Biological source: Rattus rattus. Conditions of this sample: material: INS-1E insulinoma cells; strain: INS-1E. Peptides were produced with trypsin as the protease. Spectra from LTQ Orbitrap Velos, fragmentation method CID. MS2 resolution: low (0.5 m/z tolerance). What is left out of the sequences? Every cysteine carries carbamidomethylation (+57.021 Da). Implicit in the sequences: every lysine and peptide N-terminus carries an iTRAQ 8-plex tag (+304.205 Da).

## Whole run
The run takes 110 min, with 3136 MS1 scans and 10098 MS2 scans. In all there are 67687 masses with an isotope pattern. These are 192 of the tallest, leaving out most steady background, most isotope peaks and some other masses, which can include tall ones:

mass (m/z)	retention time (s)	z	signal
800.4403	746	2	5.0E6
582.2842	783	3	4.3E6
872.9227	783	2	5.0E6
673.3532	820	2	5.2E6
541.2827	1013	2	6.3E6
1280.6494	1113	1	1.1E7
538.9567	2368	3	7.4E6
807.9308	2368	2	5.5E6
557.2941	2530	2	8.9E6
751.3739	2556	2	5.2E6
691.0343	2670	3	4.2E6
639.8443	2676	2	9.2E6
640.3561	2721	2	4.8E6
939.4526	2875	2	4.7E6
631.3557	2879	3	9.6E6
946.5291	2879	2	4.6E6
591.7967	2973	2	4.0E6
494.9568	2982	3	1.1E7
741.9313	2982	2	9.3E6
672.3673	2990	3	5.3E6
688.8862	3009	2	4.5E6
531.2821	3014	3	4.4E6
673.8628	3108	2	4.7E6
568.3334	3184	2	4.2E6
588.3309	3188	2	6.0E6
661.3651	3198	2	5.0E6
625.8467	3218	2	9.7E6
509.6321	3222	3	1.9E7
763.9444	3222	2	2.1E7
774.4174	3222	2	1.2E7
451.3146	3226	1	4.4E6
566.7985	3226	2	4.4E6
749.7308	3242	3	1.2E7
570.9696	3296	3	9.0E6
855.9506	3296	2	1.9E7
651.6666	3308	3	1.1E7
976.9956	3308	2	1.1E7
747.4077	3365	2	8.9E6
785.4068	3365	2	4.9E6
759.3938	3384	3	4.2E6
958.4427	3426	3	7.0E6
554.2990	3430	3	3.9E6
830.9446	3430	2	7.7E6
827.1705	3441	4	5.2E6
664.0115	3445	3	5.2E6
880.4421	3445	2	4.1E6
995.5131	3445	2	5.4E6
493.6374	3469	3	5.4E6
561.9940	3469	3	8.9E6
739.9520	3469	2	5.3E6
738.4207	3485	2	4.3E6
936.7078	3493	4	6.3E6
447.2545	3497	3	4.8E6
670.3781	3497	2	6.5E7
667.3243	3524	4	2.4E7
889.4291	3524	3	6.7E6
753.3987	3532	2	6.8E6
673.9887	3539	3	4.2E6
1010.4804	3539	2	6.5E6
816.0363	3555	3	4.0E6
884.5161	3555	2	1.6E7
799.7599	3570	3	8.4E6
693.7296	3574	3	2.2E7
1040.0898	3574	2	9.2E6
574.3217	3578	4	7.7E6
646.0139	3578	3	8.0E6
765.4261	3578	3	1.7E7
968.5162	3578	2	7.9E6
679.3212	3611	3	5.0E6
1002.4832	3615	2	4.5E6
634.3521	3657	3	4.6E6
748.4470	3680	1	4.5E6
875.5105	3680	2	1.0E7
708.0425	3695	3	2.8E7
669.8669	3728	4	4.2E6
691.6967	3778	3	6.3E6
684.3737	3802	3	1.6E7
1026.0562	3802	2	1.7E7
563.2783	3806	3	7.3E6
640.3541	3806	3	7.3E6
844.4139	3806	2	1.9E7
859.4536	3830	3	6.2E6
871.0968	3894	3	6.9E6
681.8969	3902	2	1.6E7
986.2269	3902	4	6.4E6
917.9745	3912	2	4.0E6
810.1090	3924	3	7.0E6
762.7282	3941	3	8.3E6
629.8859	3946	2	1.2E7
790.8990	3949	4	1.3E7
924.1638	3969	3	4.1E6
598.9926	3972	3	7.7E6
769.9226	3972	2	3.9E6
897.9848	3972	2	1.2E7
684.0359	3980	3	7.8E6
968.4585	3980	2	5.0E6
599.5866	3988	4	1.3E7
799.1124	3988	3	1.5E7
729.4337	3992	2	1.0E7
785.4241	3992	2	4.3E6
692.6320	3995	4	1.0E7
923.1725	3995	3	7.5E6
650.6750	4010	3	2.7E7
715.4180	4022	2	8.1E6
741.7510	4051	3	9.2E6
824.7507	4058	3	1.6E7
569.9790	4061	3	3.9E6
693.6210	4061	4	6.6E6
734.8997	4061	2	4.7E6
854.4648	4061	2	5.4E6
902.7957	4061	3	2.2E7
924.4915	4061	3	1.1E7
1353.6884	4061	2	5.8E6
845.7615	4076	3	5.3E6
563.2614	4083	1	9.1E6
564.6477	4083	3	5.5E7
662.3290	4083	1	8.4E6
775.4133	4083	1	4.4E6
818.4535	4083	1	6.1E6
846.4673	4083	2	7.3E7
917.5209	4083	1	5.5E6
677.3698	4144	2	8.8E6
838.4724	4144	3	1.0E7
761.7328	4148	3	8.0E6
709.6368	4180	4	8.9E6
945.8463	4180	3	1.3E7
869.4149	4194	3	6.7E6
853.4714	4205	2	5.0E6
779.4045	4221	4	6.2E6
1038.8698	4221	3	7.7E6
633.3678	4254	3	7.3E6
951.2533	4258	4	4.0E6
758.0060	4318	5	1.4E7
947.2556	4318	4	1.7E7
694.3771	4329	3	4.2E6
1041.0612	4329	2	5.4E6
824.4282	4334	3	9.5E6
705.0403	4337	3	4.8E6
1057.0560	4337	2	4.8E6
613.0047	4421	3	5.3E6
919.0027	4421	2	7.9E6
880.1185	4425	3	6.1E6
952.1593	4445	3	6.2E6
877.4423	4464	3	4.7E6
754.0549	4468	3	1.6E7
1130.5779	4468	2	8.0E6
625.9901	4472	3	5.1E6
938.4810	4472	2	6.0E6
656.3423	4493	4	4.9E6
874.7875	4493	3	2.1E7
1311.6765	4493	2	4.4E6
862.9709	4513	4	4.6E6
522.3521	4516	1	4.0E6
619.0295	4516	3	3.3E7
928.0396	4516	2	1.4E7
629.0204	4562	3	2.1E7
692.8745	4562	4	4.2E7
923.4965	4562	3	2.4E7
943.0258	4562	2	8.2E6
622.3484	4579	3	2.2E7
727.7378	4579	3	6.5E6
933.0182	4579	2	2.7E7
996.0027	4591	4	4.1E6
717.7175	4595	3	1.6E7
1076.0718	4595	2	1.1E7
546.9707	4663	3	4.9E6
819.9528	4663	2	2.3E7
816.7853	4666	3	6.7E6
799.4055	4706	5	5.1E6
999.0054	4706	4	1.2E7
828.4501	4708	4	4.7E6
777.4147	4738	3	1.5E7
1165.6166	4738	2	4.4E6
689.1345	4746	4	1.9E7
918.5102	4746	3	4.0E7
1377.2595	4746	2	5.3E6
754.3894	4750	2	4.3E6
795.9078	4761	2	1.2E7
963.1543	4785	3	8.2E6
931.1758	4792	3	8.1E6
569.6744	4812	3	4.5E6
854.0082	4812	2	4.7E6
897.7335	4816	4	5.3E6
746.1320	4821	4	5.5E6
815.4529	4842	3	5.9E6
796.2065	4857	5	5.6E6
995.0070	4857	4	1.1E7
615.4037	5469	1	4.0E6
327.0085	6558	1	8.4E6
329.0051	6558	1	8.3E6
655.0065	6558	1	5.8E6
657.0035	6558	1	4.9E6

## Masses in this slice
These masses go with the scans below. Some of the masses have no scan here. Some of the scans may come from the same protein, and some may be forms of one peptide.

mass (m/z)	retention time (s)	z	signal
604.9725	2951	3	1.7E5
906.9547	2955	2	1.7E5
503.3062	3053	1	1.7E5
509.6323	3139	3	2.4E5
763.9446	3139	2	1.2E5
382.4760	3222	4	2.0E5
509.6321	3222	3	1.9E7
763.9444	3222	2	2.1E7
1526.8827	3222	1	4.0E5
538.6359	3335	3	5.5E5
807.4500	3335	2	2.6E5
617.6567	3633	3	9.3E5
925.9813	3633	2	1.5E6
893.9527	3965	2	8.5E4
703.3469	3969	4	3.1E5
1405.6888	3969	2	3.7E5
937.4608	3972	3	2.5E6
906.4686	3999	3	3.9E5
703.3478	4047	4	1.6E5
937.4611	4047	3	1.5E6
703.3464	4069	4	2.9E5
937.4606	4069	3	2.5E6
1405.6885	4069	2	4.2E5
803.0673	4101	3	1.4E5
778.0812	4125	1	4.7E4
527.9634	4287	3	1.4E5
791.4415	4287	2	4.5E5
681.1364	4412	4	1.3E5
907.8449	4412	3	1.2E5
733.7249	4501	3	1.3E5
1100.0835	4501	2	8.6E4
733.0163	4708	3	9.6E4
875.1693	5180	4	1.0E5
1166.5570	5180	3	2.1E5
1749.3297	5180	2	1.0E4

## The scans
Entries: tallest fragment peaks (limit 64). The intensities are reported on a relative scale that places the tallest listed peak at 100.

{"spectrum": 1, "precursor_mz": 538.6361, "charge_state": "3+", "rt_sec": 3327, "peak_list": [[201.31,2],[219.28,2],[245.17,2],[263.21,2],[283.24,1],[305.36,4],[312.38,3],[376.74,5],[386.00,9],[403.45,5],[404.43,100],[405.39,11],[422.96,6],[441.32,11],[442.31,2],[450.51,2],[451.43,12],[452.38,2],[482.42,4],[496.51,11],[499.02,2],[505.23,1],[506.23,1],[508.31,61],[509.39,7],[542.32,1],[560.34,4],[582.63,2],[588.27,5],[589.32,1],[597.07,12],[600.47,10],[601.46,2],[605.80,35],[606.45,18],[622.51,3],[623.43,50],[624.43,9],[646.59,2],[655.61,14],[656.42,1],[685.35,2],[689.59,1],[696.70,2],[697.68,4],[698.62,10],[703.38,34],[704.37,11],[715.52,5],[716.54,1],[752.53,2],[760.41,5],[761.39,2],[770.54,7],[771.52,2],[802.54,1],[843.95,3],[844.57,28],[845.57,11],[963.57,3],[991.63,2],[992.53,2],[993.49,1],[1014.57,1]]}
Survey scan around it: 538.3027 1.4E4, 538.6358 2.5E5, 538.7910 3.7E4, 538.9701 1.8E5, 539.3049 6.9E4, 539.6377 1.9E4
Best candidate: VPVDEFDGK [confident]
From: ATP-dependent RNA helicase DDX1 (Ddx1, Q641Y8, Rattus norvegicus)
Ions assigned: b1 404.43 | y3 623.43 | y8²⁺ 605.80 | b5 844.57 | y1 451.43 | y8-H2O²⁺ 597.07 | y5-H2O²⁺ 441.32 | b6²⁺ 496.51 | b1 isotope 405.39 | b5 isotope 845.57 | b3 600.47 | y3 isotope 624.43 | y4²⁺ 386.00 | y4 770.54 | b5²⁺ 422.96 | b4 715.52 | y3²⁺ 312.38 | b3 isotope 601.46 | y1 isotope 452.38 | y5²⁺ 450.51 | y4-H2O 752.53 | y4 isotope 771.52 | b6 991.63 | y6 1014.57 | b4 isotope 716.54

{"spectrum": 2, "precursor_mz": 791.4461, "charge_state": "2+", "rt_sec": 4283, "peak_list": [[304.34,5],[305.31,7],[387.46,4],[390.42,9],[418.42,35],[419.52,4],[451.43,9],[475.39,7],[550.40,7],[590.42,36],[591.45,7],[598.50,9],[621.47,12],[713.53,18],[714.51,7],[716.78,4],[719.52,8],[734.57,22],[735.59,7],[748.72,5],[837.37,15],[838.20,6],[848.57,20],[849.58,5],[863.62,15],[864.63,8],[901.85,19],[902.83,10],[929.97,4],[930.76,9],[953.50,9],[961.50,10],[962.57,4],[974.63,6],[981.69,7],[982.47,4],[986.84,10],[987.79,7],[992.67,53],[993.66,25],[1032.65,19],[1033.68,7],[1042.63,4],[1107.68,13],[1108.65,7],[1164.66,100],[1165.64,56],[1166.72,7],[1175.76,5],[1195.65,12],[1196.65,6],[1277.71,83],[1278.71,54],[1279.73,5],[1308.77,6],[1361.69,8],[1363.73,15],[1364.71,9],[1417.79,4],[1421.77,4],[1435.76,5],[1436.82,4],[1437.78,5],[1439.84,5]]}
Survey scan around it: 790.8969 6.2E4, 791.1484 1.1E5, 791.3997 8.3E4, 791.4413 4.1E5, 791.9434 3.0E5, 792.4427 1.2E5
Best candidate: IGDEEIAYLVR [probable]
From: Replication factor C subunit 4 (Rfc4, F7FPS8, Rattus norvegicus)
Ions assigned: y10 1164.66 | y10 isotope 1165.64 | y8 992.67 | b3 590.42 | b1 418.42 | y8 isotope 993.66 | y6 734.57 | b5 848.57 | b7 1032.65 | y7 863.62 | y9 1107.68 | b8 1195.65 | y5 621.47 | b6 961.50 | a1 390.42 | b4 719.52 | y7 isotope 864.63 | y4 550.40 | b7 isotope 1033.68 | y9 isotope 1108.65 | b2 475.39 | y6 isotope 735.59 | b3 isotope 591.45 | b9 1308.77 | y8-H2O 974.63 | b8 isotope 1196.65 | b5 isotope 849.58 | b1 isotope 419.52 | b6 isotope 962.57 | y3 387.46

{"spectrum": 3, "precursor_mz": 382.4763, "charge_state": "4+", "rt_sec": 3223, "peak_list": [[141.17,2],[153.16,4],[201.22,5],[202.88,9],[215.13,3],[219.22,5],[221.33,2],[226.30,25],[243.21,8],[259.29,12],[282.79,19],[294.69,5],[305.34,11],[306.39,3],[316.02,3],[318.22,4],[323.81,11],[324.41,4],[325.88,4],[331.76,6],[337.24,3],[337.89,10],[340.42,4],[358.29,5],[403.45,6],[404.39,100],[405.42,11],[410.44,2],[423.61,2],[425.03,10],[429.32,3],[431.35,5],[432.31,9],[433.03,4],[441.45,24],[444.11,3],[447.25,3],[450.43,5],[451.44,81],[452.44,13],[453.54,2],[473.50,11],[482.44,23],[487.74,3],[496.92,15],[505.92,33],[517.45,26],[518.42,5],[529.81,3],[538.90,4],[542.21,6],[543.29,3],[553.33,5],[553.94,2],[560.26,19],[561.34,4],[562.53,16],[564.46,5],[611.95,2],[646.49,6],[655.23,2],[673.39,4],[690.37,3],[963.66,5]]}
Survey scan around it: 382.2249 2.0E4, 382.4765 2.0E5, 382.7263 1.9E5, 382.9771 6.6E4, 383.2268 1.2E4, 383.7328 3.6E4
Best candidate: VLEDSDLK [confident]
From: Endoplasmic reticulum chaperone BiP (Hspa5, P06761, Rattus norvegicus)
Ions assigned: b1 404.39 | y1 451.44 | y6²⁺ 505.92 | b2 517.45 | y1²⁺ 226.30 | y5²⁺ 441.45 | b6²⁺ 482.44 | y2²⁺ 282.79 | y7²⁺ 562.53 | y6-H2O²⁺ 496.92 | y1 isotope 452.44 | b2²⁺ 259.29 | b1 isotope 405.42 | b6-H2O²⁺ 473.50 | b3²⁺ 323.81 | b5²⁺ 425.03 | y5-H2O²⁺ 432.31 | b1²⁺ 202.88 | b3 646.49 | y2 564.46 | b2 isotope 518.42 | b6 963.66 | b7²⁺ 538.90

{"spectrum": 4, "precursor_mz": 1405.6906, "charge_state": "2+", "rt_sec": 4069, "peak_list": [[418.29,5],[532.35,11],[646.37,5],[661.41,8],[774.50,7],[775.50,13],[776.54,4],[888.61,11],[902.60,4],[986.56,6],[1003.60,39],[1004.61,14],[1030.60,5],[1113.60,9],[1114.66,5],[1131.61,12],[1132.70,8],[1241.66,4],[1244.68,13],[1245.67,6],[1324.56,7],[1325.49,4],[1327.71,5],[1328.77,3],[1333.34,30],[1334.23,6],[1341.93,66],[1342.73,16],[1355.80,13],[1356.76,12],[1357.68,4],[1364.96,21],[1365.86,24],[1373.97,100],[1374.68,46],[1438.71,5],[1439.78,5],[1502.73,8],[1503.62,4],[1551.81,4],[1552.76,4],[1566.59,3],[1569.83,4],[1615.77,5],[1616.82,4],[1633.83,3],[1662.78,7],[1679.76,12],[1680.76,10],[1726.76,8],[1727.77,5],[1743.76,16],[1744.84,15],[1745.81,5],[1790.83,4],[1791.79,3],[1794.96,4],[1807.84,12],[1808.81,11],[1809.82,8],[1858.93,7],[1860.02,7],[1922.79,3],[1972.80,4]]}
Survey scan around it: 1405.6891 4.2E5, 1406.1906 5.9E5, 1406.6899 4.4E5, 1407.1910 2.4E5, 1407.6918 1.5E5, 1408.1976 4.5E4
Best candidate: INNEIDQLM(ox)NQM(ox)QQIETQQR [confident]
From: Structural maintenance of chromosomes protein 3 (Smc3, P97690, Rattus norvegicus)
Ions assigned: b9-NH3 1374.68 | b6 1003.60 | b6 isotope 1004.61 | b4 775.50 | b8 1244.68 | y13 1679.76 | b7 1131.61 | y14 1807.84 | y14 isotope 1808.81 | y4 or b2 532.35 | b5 888.61 | y13 isotope 1680.76 | b7-H2O 1113.60 | y5 661.41 | b7 isotope 1132.70 | y6 774.50 | y13-NH3 1662.78 | b8 isotope 1245.67 | b6-NH3 986.56 | b1 418.29 | b11-H2O 1615.77 | y8 1030.60 | b3 646.37 | y14-NH3 1790.83 | b4 isotope 776.54 | y7 902.60 | y15 1922.79 | y12 1566.59 | b11 1633.83 | y14-NH3 isotope 1791.79

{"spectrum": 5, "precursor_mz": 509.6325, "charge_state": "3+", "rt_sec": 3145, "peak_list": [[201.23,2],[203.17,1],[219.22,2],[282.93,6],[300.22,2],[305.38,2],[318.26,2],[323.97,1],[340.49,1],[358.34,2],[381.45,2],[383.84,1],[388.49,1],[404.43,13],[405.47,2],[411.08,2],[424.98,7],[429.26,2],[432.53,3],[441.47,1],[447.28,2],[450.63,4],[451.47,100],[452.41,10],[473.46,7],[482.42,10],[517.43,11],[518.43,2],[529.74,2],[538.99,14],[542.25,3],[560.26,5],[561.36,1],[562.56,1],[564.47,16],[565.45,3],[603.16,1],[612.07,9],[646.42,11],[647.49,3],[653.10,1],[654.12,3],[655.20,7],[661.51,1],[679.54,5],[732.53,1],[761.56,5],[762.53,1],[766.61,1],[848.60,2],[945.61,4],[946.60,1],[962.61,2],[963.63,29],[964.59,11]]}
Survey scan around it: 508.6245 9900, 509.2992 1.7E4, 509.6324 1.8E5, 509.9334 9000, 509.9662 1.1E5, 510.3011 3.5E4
The same neutral mass as scan 3, in a different charge state. Recurring here: that scan's b3, b5²⁺, b6, b6²⁺, b7²⁺, y1, y2 and y2²⁺.
Best candidate: VLEDSDLK [confident]
From: Endoplasmic reticulum chaperone BiP (Hspa5, P06761, Rattus norvegicus)
Ions assigned: y1 451.47 | b6 963.63 | y2 564.47 | b7²⁺ 538.99 | b1 404.43 | b2 517.43 | b6 isotope 964.59 | b3 646.42 | b6²⁺ 482.42 | y1 isotope 452.41 | b5²⁺ 424.98 | b6-H2O²⁺ 473.46 | y2²⁺ 282.93 | y3 679.54 | b4 761.56 | b6-H2O 945.61 | y2 isotope 565.45 | y5-H2O²⁺ 432.53 | b3 isotope 647.49 | b2 isotope 518.43 | b5 848.60 | b1 isotope 405.47 | b6-H2O isotope 946.60 | y4 766.61 | b4 isotope 762.53

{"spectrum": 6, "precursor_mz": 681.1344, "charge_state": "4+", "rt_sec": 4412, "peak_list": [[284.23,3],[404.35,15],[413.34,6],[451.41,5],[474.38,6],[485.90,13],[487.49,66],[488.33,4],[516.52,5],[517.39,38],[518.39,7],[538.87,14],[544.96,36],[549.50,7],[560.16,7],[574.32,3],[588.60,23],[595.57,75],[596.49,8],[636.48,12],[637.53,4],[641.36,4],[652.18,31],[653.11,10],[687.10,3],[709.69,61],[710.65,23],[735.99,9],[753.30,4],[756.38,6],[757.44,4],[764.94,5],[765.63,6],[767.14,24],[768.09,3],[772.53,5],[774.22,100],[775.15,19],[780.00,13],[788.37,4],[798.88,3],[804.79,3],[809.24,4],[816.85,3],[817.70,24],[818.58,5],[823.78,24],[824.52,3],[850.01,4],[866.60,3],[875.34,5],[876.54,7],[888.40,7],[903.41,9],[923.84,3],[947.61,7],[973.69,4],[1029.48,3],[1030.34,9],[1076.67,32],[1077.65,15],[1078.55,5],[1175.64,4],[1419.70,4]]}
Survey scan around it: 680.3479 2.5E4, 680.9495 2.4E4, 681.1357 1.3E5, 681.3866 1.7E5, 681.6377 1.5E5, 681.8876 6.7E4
Best candidate: VIFPDAEVEDITDPGLKVR [confident]
From: Mitochondrial tRNA methylthiotransferase CDK5RAP1 (Cdk5rap1, Q9JLH6, Rattus norvegicus)
Ions assigned: y11²⁺ 774.22 | y8²⁺ 595.57 | y6²⁺ 487.49 | y10²⁺ 709.69 | b2 517.39 | y7²⁺ 544.96 | b7 1076.67 | y9²⁺ 652.18 | y12²⁺ 823.78 | b12²⁺ 817.70 | b11²⁺ 767.14 | b8²⁺ 588.60 | b1 404.35 | b7 isotope 1077.65 | b7²⁺ 538.87 | a3 636.48 | y17³⁺ 735.99 | b2 isotope 518.39 | b6 947.61 | b10 1419.70 | b8 1175.64 | y6 973.69

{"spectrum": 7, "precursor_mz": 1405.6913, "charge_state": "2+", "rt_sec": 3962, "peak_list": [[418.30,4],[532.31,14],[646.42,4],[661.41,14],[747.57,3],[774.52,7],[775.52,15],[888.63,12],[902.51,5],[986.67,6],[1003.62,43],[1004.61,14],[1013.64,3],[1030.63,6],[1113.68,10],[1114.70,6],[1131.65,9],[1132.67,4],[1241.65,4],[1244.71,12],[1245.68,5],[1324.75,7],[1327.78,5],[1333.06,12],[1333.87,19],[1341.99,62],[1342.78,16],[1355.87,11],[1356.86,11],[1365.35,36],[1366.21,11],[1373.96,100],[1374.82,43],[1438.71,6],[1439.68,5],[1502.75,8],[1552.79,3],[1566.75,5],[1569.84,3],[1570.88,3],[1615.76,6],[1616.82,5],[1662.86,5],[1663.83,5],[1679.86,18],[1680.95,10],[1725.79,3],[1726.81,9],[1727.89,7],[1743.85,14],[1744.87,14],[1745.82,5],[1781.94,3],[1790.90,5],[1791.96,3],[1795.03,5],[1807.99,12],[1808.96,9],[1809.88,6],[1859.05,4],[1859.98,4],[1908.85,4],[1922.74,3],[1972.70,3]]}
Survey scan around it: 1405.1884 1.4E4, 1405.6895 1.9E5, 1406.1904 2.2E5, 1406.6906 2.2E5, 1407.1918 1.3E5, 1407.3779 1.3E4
The same precursor as scan 4, but 2 min earlier. The peaks in common include scan 4's b8, y5, y6, y7, y8, y12, y13 and y14.
Best candidate: INNEIDQLM(ox)NQM(ox)QQIETQQR [confident]
From: Structural maintenance of chromosomes protein 3 (Smc3, P97690, Rattus norvegicus)
Ions assigned: b6 1003.62 | y13 1679.86 | b4 775.52 | b6 isotope 1004.61 | y4 or b2 532.31 | y5 661.41 | b8 1244.71 | y14 1807.99 | b5 888.63 | b7-H2O 1113.68 | y13 isotope 1680.95 | b7 1131.65 | y14 isotope 1808.96 | y6 774.52 | b11-H2O 1615.76 | y8 1030.63 | b6-NH3 986.67 | y13-NH3 isotope 1663.83 | b8 isotope 1245.68 | y7 902.51 | y13-NH3 1662.86 | y14-NH3 1790.90 | y12 1566.75 | b3 646.42 | b13 1908.85 | b1 418.30 | b7 isotope 1132.67 | y8-NH3 1013.64 | y14-NH3 isotope 1791.96 | a4 747.57

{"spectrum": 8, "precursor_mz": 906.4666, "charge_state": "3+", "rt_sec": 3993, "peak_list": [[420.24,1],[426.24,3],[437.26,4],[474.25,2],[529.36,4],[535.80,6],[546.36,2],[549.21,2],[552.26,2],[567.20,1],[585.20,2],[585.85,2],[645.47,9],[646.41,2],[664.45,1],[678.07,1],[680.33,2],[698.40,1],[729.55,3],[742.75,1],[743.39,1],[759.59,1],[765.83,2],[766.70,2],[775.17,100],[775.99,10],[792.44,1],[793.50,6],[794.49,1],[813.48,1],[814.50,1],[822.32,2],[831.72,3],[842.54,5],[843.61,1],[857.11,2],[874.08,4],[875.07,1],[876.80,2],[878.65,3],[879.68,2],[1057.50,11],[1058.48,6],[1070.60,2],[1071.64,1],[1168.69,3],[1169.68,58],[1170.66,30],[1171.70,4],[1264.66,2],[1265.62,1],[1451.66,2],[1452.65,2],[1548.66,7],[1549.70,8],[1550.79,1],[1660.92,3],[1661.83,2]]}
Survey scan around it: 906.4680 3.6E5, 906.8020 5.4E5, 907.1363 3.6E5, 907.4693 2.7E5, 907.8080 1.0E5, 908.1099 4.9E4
Best candidate: GAIVPAQEVPPPTVPM(ox)DYSW(ox)AR [unlikely]
From: ATP-citrate synthase (Acly, P16638, Rattus norvegicus), if the peptide is right
Ions assigned: y13²⁺ 775.17 | b9 1169.68 | b9 isotope 1170.66 | y8 1057.50 | b4 645.47 | y13 isotope 1549.70 | y13 1548.66 | y8 isotope 1058.48 | b8²⁺ 535.80 | b14 1660.92 | b14 isotope 1661.83 | y12 1451.66 | b8 1070.60 | y12 isotope 1452.65 | y13-H2O²⁺ 765.83 | b3 546.36 | b4 isotope 646.41 | b8 isotope 1071.64

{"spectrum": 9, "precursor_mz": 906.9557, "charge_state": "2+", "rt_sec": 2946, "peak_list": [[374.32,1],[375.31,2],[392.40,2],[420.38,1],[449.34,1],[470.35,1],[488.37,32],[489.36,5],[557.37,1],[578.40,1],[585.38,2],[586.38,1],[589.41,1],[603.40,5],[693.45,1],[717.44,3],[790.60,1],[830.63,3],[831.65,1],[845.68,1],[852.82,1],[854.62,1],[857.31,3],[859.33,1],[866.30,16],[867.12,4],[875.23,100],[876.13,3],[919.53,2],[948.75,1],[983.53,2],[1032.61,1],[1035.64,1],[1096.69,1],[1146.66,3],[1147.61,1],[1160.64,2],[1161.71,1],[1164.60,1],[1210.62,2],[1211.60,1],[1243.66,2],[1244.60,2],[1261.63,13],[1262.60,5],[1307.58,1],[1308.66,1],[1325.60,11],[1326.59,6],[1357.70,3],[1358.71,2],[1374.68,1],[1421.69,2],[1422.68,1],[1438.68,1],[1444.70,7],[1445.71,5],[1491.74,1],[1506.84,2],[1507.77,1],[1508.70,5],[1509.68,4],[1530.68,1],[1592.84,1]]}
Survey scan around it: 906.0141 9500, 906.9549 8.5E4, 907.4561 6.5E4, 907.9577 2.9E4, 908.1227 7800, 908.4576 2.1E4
Best candidate: SGGM(ox)SNELNN(deam)IISR [confident]
From: ATP-citrate synthase (Acly, P16638, Rattus norvegicus)
Ions assigned: y4 488.37 | b10 1325.60 | b10 isotope 1326.59 | y5 603.40 | y4 isotope 489.36 | y7 830.63 | y6 717.44 | b9 1210.62 | b7 983.53 | y3 375.31 | y7 isotope 831.65 | b9 isotope 1211.60

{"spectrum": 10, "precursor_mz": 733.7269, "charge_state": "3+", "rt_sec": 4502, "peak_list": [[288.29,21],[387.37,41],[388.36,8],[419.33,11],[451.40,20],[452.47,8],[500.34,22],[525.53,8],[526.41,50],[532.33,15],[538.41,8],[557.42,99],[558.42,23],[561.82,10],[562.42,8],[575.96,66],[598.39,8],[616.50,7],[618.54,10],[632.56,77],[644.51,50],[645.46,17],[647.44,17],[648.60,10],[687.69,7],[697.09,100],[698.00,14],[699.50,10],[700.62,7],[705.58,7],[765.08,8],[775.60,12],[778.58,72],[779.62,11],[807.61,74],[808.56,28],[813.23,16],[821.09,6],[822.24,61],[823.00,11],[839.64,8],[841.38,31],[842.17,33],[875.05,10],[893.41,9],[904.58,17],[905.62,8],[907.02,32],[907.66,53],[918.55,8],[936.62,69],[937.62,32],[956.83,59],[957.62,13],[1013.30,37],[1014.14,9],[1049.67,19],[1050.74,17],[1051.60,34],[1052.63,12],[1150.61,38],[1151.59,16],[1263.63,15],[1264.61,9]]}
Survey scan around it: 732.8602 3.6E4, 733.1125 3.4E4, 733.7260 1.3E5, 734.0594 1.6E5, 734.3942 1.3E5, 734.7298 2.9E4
Best candidate: NIDAGEM(ox)VIEYSGIVIR [confident]
From: Histone-lysine N-methyltransferase 2B (Kmt2b, A0A0G2K1E3, Rattus norvegicus)
Ions assigned: b10²⁺ 697.09 | y5 557.42 | b9²⁺ 632.56 | y7 807.61 | b11²⁺ 778.58 | y8 936.62 | b8²⁺ 575.96 | b12²⁺ 822.24 | b15²⁺ 956.83 | y6 644.51 | y3 387.37 | b8 1150.61 | b16²⁺ 1013.30 | b7 1051.60 | y8 isotope 937.62 | b14²⁺ 907.02 | y7 isotope 808.56 | y5 isotope 558.42 | y4 500.34 | y2 288.29 | y9 1049.67 | b3 647.44 | b6 904.58 | y6 isotope 645.46 | b8 isotope 1151.59 | b9 1263.63 | b2 532.33 | b5 775.60 | b7 isotope 1052.63 | b1 419.33 | b9 isotope 1264.61 | y3 isotope 388.36 | y8-H2O 918.55 | y9²⁺ 525.53 | b6 isotope 905.62

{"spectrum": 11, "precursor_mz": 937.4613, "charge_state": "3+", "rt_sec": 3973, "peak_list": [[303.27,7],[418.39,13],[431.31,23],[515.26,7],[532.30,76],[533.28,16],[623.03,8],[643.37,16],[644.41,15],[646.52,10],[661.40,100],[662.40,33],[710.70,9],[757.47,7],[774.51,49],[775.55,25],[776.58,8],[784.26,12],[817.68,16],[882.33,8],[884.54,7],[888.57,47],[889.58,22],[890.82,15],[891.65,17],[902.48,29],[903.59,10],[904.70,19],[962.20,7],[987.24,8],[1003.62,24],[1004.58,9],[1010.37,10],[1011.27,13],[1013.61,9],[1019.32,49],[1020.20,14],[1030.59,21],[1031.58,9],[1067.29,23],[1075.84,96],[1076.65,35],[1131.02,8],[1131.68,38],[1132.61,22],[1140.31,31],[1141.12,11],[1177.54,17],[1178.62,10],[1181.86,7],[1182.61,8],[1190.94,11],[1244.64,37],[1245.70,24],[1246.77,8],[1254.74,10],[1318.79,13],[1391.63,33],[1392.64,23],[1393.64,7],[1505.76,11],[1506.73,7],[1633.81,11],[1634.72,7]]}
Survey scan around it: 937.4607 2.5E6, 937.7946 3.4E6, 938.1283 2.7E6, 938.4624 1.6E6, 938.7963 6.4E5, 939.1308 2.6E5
The same neutral mass as scan 4, at another charge, but 2 min earlier. The peaks in common include scan 4's b6, b7, b8, b11, y5, y6, y7 and y8.
Best candidate: INNEIDQLM(ox)NQM(ox)QQIETQQR [confident]
From: Structural maintenance of chromosomes protein 3 (Smc3, P97690, Rattus norvegicus)
Ions assigned: y5 661.40 | b15²⁺ 1075.84 | y4 532.30 | y6 774.51 | b14²⁺ 1019.32 | b5 888.57 | b7 1131.68 | b8 1244.64 | y5 isotope 662.40 | b9 1391.63 | y18²⁺ or b16²⁺ 1140.31 | y7 902.48 | b8 isotope 1245.70 | b6 1003.62 | y3 431.31 | b9 isotope 1392.64 | b5 isotope 889.58 | b7 isotope 1132.61 | y8 1030.59 | y14²⁺ 904.70 | y9 1177.54 | y5-H2O 643.37 | b11²⁺ 817.68 | y4 isotope 533.28 | b1 418.39 | b19²⁺ 1318.79 | y12²⁺ 784.26 | b11 1633.81 | b17²⁺ 1190.94 | b10 1505.76 | b18²⁺ 1254.74 | y7 isotope 903.59 | b3 646.52 | y9 isotope 1178.62 | b6 isotope 1004.58 | y8-NH3 1013.61 | y11²⁺ 710.70 | y8 isotope 1031.58 | b16-H2O²⁺ or y18-H2O²⁺ 1131.02 | b8²⁺ 623.03 | y15²⁺ 962.20 | b11 isotope 1634.72 | y2 303.27 | y7-H2O 884.54 | b10 isotope 1506.73 | b17-H2O²⁺ 1181.86

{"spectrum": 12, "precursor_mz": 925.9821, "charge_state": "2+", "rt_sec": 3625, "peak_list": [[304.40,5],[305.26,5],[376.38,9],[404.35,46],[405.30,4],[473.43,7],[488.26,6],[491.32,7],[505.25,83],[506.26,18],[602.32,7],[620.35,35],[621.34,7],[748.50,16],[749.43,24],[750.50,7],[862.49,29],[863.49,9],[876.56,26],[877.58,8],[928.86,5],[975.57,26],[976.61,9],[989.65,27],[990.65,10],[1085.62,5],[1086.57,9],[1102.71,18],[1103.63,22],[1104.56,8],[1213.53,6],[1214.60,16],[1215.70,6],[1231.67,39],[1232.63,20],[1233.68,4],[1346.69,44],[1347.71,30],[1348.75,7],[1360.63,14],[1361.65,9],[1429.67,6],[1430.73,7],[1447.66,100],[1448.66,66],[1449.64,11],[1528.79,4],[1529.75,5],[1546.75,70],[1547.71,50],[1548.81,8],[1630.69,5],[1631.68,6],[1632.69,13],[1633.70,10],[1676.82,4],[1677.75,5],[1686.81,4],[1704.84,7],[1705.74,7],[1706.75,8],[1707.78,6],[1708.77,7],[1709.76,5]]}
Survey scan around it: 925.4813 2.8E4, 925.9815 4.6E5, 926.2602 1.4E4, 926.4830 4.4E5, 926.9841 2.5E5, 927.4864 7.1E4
Best candidate: VSEQQLLEDCGIR [confident]
From: NAD(+) hydrolase SARM1 (Sarm1, D3ZUM2, Rattus norvegicus)
Ions assigned: y12 1447.66 | y4 505.25 | b11-NH3 1546.75 | y12 isotope 1448.66 | b11-NH3 isotope 1547.71 | b1 404.35 | b9 1346.69 | y10 1231.67 | y5 620.35 | b9 isotope 1347.71 | y7 862.49 | b6 989.65 | y8 975.57 | b5 876.56 | y6 749.43 | y9 1103.63 | y10 isotope 1232.63 | b7 1102.71 | y4 isotope 506.26 | b4 748.50 | y10-NH3 or b8-NH3 1214.60 | y11 1360.63 | b6 isotope 990.65 | y9-NH3 1086.57 | y8 isotope 976.61 | y7 isotope 863.49 | y11 isotope 1361.65 | a1 376.38 | y9 isotope 1104.56 | b5 isotope 877.58 | y6 isotope 750.50 | b2 491.32 | y5 isotope 621.34 | b2-H2O 473.43 | y12-NH3 1430.73 | y12-H2O 1429.67 | b12 isotope 1677.75 | b12 1676.82 | b1 isotope 405.30

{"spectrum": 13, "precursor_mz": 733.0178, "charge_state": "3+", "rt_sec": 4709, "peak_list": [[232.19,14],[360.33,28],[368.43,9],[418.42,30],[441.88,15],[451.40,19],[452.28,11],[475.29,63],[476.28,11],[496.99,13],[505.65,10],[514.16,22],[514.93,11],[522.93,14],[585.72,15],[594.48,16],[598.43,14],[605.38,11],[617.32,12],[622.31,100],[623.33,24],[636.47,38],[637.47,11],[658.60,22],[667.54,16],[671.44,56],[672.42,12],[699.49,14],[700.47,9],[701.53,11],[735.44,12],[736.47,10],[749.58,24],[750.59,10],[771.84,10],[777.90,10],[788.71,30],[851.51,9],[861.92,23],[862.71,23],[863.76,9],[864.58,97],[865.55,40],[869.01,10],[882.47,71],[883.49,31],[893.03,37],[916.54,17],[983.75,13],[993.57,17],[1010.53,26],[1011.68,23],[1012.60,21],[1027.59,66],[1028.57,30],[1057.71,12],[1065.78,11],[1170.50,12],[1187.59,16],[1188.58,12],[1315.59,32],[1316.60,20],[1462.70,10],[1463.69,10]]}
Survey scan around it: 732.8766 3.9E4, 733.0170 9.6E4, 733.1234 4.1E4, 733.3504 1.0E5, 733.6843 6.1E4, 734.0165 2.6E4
Best candidate: LW(diox)LDYCQFLM(ox)DQGR [probable]
From: Pre-mRNA-splicing factor SYF1 (Xab2, Q99PK0, Rattus norvegicus)
Ions assigned: y5 622.31 | b4 864.58 | y7 882.47 | b5 1027.59 | y4 475.29 | b4 isotope 865.55 | b2 636.47 | b7 1315.59 | y7 isotope 883.49 | b1 418.42 | b9²⁺ 788.71 | b5 isotope 1028.57 | y3 360.33 | y8 1010.53 | y5 isotope 623.33 | b3 749.58 | b10²⁺ 861.92 | b7 isotope 1316.60 | y10²⁺ 667.54 | b6 1187.59 | y7²⁺ 441.88 | y9²⁺ 585.72 | y2 232.19 | b12²⁺ 983.75 | y6 735.44 | y9 1170.50 | b6 isotope 1188.58 | y4 isotope 476.28 | b2 isotope 637.47 | b8 isotope 1463.69 | b8 1462.70 | b3 isotope 750.59 | y6²⁺ 368.43

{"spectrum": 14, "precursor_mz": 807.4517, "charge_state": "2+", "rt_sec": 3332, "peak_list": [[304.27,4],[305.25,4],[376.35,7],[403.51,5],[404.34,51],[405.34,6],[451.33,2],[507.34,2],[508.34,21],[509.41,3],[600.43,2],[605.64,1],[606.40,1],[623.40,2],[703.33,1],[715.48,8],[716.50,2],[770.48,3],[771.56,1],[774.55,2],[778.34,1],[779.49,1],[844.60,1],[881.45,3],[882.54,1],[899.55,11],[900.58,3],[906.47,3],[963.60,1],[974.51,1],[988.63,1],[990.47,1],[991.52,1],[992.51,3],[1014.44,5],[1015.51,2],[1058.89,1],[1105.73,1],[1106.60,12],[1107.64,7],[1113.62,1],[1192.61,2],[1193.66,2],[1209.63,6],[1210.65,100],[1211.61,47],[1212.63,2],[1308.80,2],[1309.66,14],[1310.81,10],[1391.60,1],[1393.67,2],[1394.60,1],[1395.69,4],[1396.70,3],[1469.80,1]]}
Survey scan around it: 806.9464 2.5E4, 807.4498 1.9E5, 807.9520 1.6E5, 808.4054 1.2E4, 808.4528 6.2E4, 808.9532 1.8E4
Same neutral mass as scan 1, in a different charge state and at about the same time. The peaks in common include that scan's b1, b4, y1, y3, y4 and y6.
Best candidate: VPVDEFDGK [confident]
From: ATP-dependent RNA helicase DDX1 (Ddx1, Q641Y8, Rattus norvegicus)
Ions assigned: y8 1210.65 | b1 404.34 | y8 isotope 1211.61 | y2 508.34 | b7 1106.60 | y5 899.55 | b4 715.48 | b7 isotope 1107.64 | a1 376.35 | b1 isotope 405.34 | y6 1014.44 | y5 isotope 900.58 | y4 770.48 | y5-H2O 881.45 | y2 isotope 509.41 | y8-H2O 1192.61 | y3 623.40 | b4 isotope 716.50 | y6 isotope 1015.51 | y1 451.33 | y4 isotope 771.56

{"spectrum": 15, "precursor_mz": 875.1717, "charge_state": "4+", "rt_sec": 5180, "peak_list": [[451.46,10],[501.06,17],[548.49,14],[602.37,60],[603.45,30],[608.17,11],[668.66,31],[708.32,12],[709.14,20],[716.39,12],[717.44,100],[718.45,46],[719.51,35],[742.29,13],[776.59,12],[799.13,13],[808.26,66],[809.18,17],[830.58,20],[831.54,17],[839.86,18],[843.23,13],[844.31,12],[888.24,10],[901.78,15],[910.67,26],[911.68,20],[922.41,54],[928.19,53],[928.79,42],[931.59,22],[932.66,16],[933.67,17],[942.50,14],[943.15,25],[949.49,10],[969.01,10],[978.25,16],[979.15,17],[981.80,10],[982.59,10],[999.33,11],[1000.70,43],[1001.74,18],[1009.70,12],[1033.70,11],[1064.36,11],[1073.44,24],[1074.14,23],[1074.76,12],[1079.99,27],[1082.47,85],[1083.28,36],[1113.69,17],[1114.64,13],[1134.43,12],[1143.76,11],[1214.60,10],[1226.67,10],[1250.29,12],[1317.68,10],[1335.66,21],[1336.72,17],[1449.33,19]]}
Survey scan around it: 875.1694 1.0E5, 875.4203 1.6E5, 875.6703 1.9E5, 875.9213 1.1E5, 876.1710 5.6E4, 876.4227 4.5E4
Best candidate: STFFNVLTNSQASAENFPFCTIDPNESR [probable]
From: Obg-like ATPase 1 (Ola1, A0JPJ7, Rattus norvegicus)
Ions assigned: y6 717.44 | b17²⁺ 1082.47 | b12²⁺ 808.26 | y5 602.37 | y6 isotope 718.45 | b6 1000.70 | y11²⁺ 668.66 | y5 isotope 603.45 | y8 931.59 | y11 1335.66 | y7 830.58 | b6 isotope 1001.74 | b7 1113.69 | y11 isotope 1336.72 | y17²⁺ 978.25 | y8 isotope 932.66 | y16²⁺ 942.50 | b7 isotope 1114.64 | y13²⁺ 799.13 | y11-H2O 1317.68

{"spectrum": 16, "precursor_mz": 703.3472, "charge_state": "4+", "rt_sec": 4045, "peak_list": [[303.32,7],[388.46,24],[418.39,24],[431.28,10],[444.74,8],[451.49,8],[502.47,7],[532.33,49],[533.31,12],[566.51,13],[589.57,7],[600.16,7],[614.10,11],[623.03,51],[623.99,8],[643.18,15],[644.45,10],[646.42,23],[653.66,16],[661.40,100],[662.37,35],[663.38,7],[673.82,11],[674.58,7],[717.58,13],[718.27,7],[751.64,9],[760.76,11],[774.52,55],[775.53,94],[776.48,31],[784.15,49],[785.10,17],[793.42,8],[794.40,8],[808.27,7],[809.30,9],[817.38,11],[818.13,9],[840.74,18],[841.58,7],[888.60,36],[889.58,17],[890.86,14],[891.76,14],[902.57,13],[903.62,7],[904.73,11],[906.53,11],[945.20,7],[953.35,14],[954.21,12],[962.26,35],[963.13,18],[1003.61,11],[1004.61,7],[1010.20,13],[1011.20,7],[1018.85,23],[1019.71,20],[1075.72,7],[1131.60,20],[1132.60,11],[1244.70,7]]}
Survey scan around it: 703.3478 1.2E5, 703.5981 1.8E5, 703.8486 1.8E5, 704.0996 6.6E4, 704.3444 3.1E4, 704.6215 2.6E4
The same neutral mass as scan 11, in a different charge state. Shared peaks include scan 11's y3, y4, y5, y6, y7, y12²⁺, y14²⁺ and y15²⁺.
Best candidate: INNEIDQLM(ox)NQM(ox)QQIETQQR [confident]
From: Structural maintenance of chromosomes protein 3 (Smc3, P97690, Rattus norvegicus)
Ions assigned: y5 661.40 | b4 775.53 | y6 774.52 | b8²⁺ 623.03 | y4 532.33 | y12²⁺ 784.15 | b5 888.60 | y15²⁺ 962.26 | y5 isotope 662.37 | b4 isotope 776.48 | b1 418.39 | y16²⁺ or b14²⁺ 1018.85 | b3 646.42 | y13²⁺ 840.74 | b5 isotope 889.58 | y10²⁺ 653.66 | b12²⁺ 890.86 | b7²⁺ 566.51 | y7 902.57 | b14-H2O²⁺ or y16-NH3²⁺ 1010.20 | y4 isotope 533.31 | b11²⁺ 817.38 | y14²⁺ 904.73 | b6 1003.61 | y10-H2O²⁺ or y5-NH3 644.45 | y3 431.28 | b8 1244.70 | y9²⁺ 589.57 | b15²⁺ 1075.72 | y7 isotope 903.62 | b6 isotope 1004.61 | y2 303.32

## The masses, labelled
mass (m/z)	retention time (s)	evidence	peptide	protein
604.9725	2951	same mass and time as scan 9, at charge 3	SGGM(ox)SNELNN(deam)IISR	Acly
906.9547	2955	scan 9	SGGM(ox)SNELNN(deam)IISR	Acly
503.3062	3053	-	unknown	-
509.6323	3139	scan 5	VLEDSDLK	Hspa5
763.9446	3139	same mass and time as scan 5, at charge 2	VLEDSDLK	Hspa5
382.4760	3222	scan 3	VLEDSDLK	Hspa5
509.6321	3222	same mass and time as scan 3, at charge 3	VLEDSDLK	Hspa5
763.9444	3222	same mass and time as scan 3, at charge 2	VLEDSDLK	Hspa5
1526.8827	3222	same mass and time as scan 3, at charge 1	VLEDSDLK	Hspa5
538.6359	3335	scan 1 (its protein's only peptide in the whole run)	VPVDEFDGK	Ddx1 (rests on one peptide)
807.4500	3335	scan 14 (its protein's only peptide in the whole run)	VPVDEFDGK	Ddx1 (rests on one peptide)
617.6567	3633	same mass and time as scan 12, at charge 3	VSEQQLLEDCGIR	Sarm1
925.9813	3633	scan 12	VSEQQLLEDCGIR	Sarm1
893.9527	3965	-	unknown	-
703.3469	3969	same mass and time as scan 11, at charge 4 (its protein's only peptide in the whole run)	INNEIDQLM(ox)NQM(ox)QQIETQQR	Smc3 (rests on one peptide)
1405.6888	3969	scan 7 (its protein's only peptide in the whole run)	INNEIDQLM(ox)NQM(ox)QQIETQQR	Smc3 (rests on one peptide)
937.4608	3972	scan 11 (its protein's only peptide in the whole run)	INNEIDQLM(ox)NQM(ox)QQIETQQR	Smc3 (rests on one peptide)
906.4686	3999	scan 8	GAIVPAQEVPPPTVPM(ox)DYSW(ox)AR (only a guess)	Acly, if the peptide is right
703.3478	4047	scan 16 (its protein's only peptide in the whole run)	INNEIDQLM(ox)NQM(ox)QQIETQQR	Smc3 (rests on one peptide)
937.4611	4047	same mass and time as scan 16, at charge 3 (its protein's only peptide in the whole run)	INNEIDQLM(ox)NQM(ox)QQIETQQR	Smc3 (rests on one peptide)
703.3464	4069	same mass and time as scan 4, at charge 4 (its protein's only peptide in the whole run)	INNEIDQLM(ox)NQM(ox)QQIETQQR	Smc3 (rests on one peptide)
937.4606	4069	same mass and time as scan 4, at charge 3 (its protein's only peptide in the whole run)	INNEIDQLM(ox)NQM(ox)QQIETQQR	Smc3 (rests on one peptide)
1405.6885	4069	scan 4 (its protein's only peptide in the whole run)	INNEIDQLM(ox)NQM(ox)QQIETQQR	Smc3 (rests on one peptide)
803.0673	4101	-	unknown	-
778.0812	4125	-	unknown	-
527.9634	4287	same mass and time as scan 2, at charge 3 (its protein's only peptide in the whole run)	IGDEEIAYLVR	Rfc4 (rests on one peptide)
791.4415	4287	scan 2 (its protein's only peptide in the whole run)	IGDEEIAYLVR	Rfc4 (rests on one peptide)
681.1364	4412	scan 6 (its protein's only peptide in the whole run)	VIFPDAEVEDITDPGLKVR	Cdk5rap1 (rests on one peptide)
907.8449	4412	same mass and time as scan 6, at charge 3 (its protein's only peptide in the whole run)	VIFPDAEVEDITDPGLKVR	Cdk5rap1 (rests on one peptide)
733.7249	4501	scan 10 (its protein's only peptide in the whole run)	NIDAGEM(ox)VIEYSGIVIR	Kmt2b (rests on one peptide)
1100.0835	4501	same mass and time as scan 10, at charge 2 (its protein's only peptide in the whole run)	NIDAGEM(ox)VIEYSGIVIR	Kmt2b (rests on one peptide)
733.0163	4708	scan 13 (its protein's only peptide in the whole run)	LW(diox)LDYCQFLM(ox)DQGR	Xab2 (rests on one peptide)
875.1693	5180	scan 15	STFFNVLTNSQASAENFPFCTIDPNESR	Ola1
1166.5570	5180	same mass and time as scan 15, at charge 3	STFFNVLTNSQASAENFPFCTIDPNESR	Ola1
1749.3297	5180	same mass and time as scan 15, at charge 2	STFFNVLTNSQASAENFPFCTIDPNESR	Ola1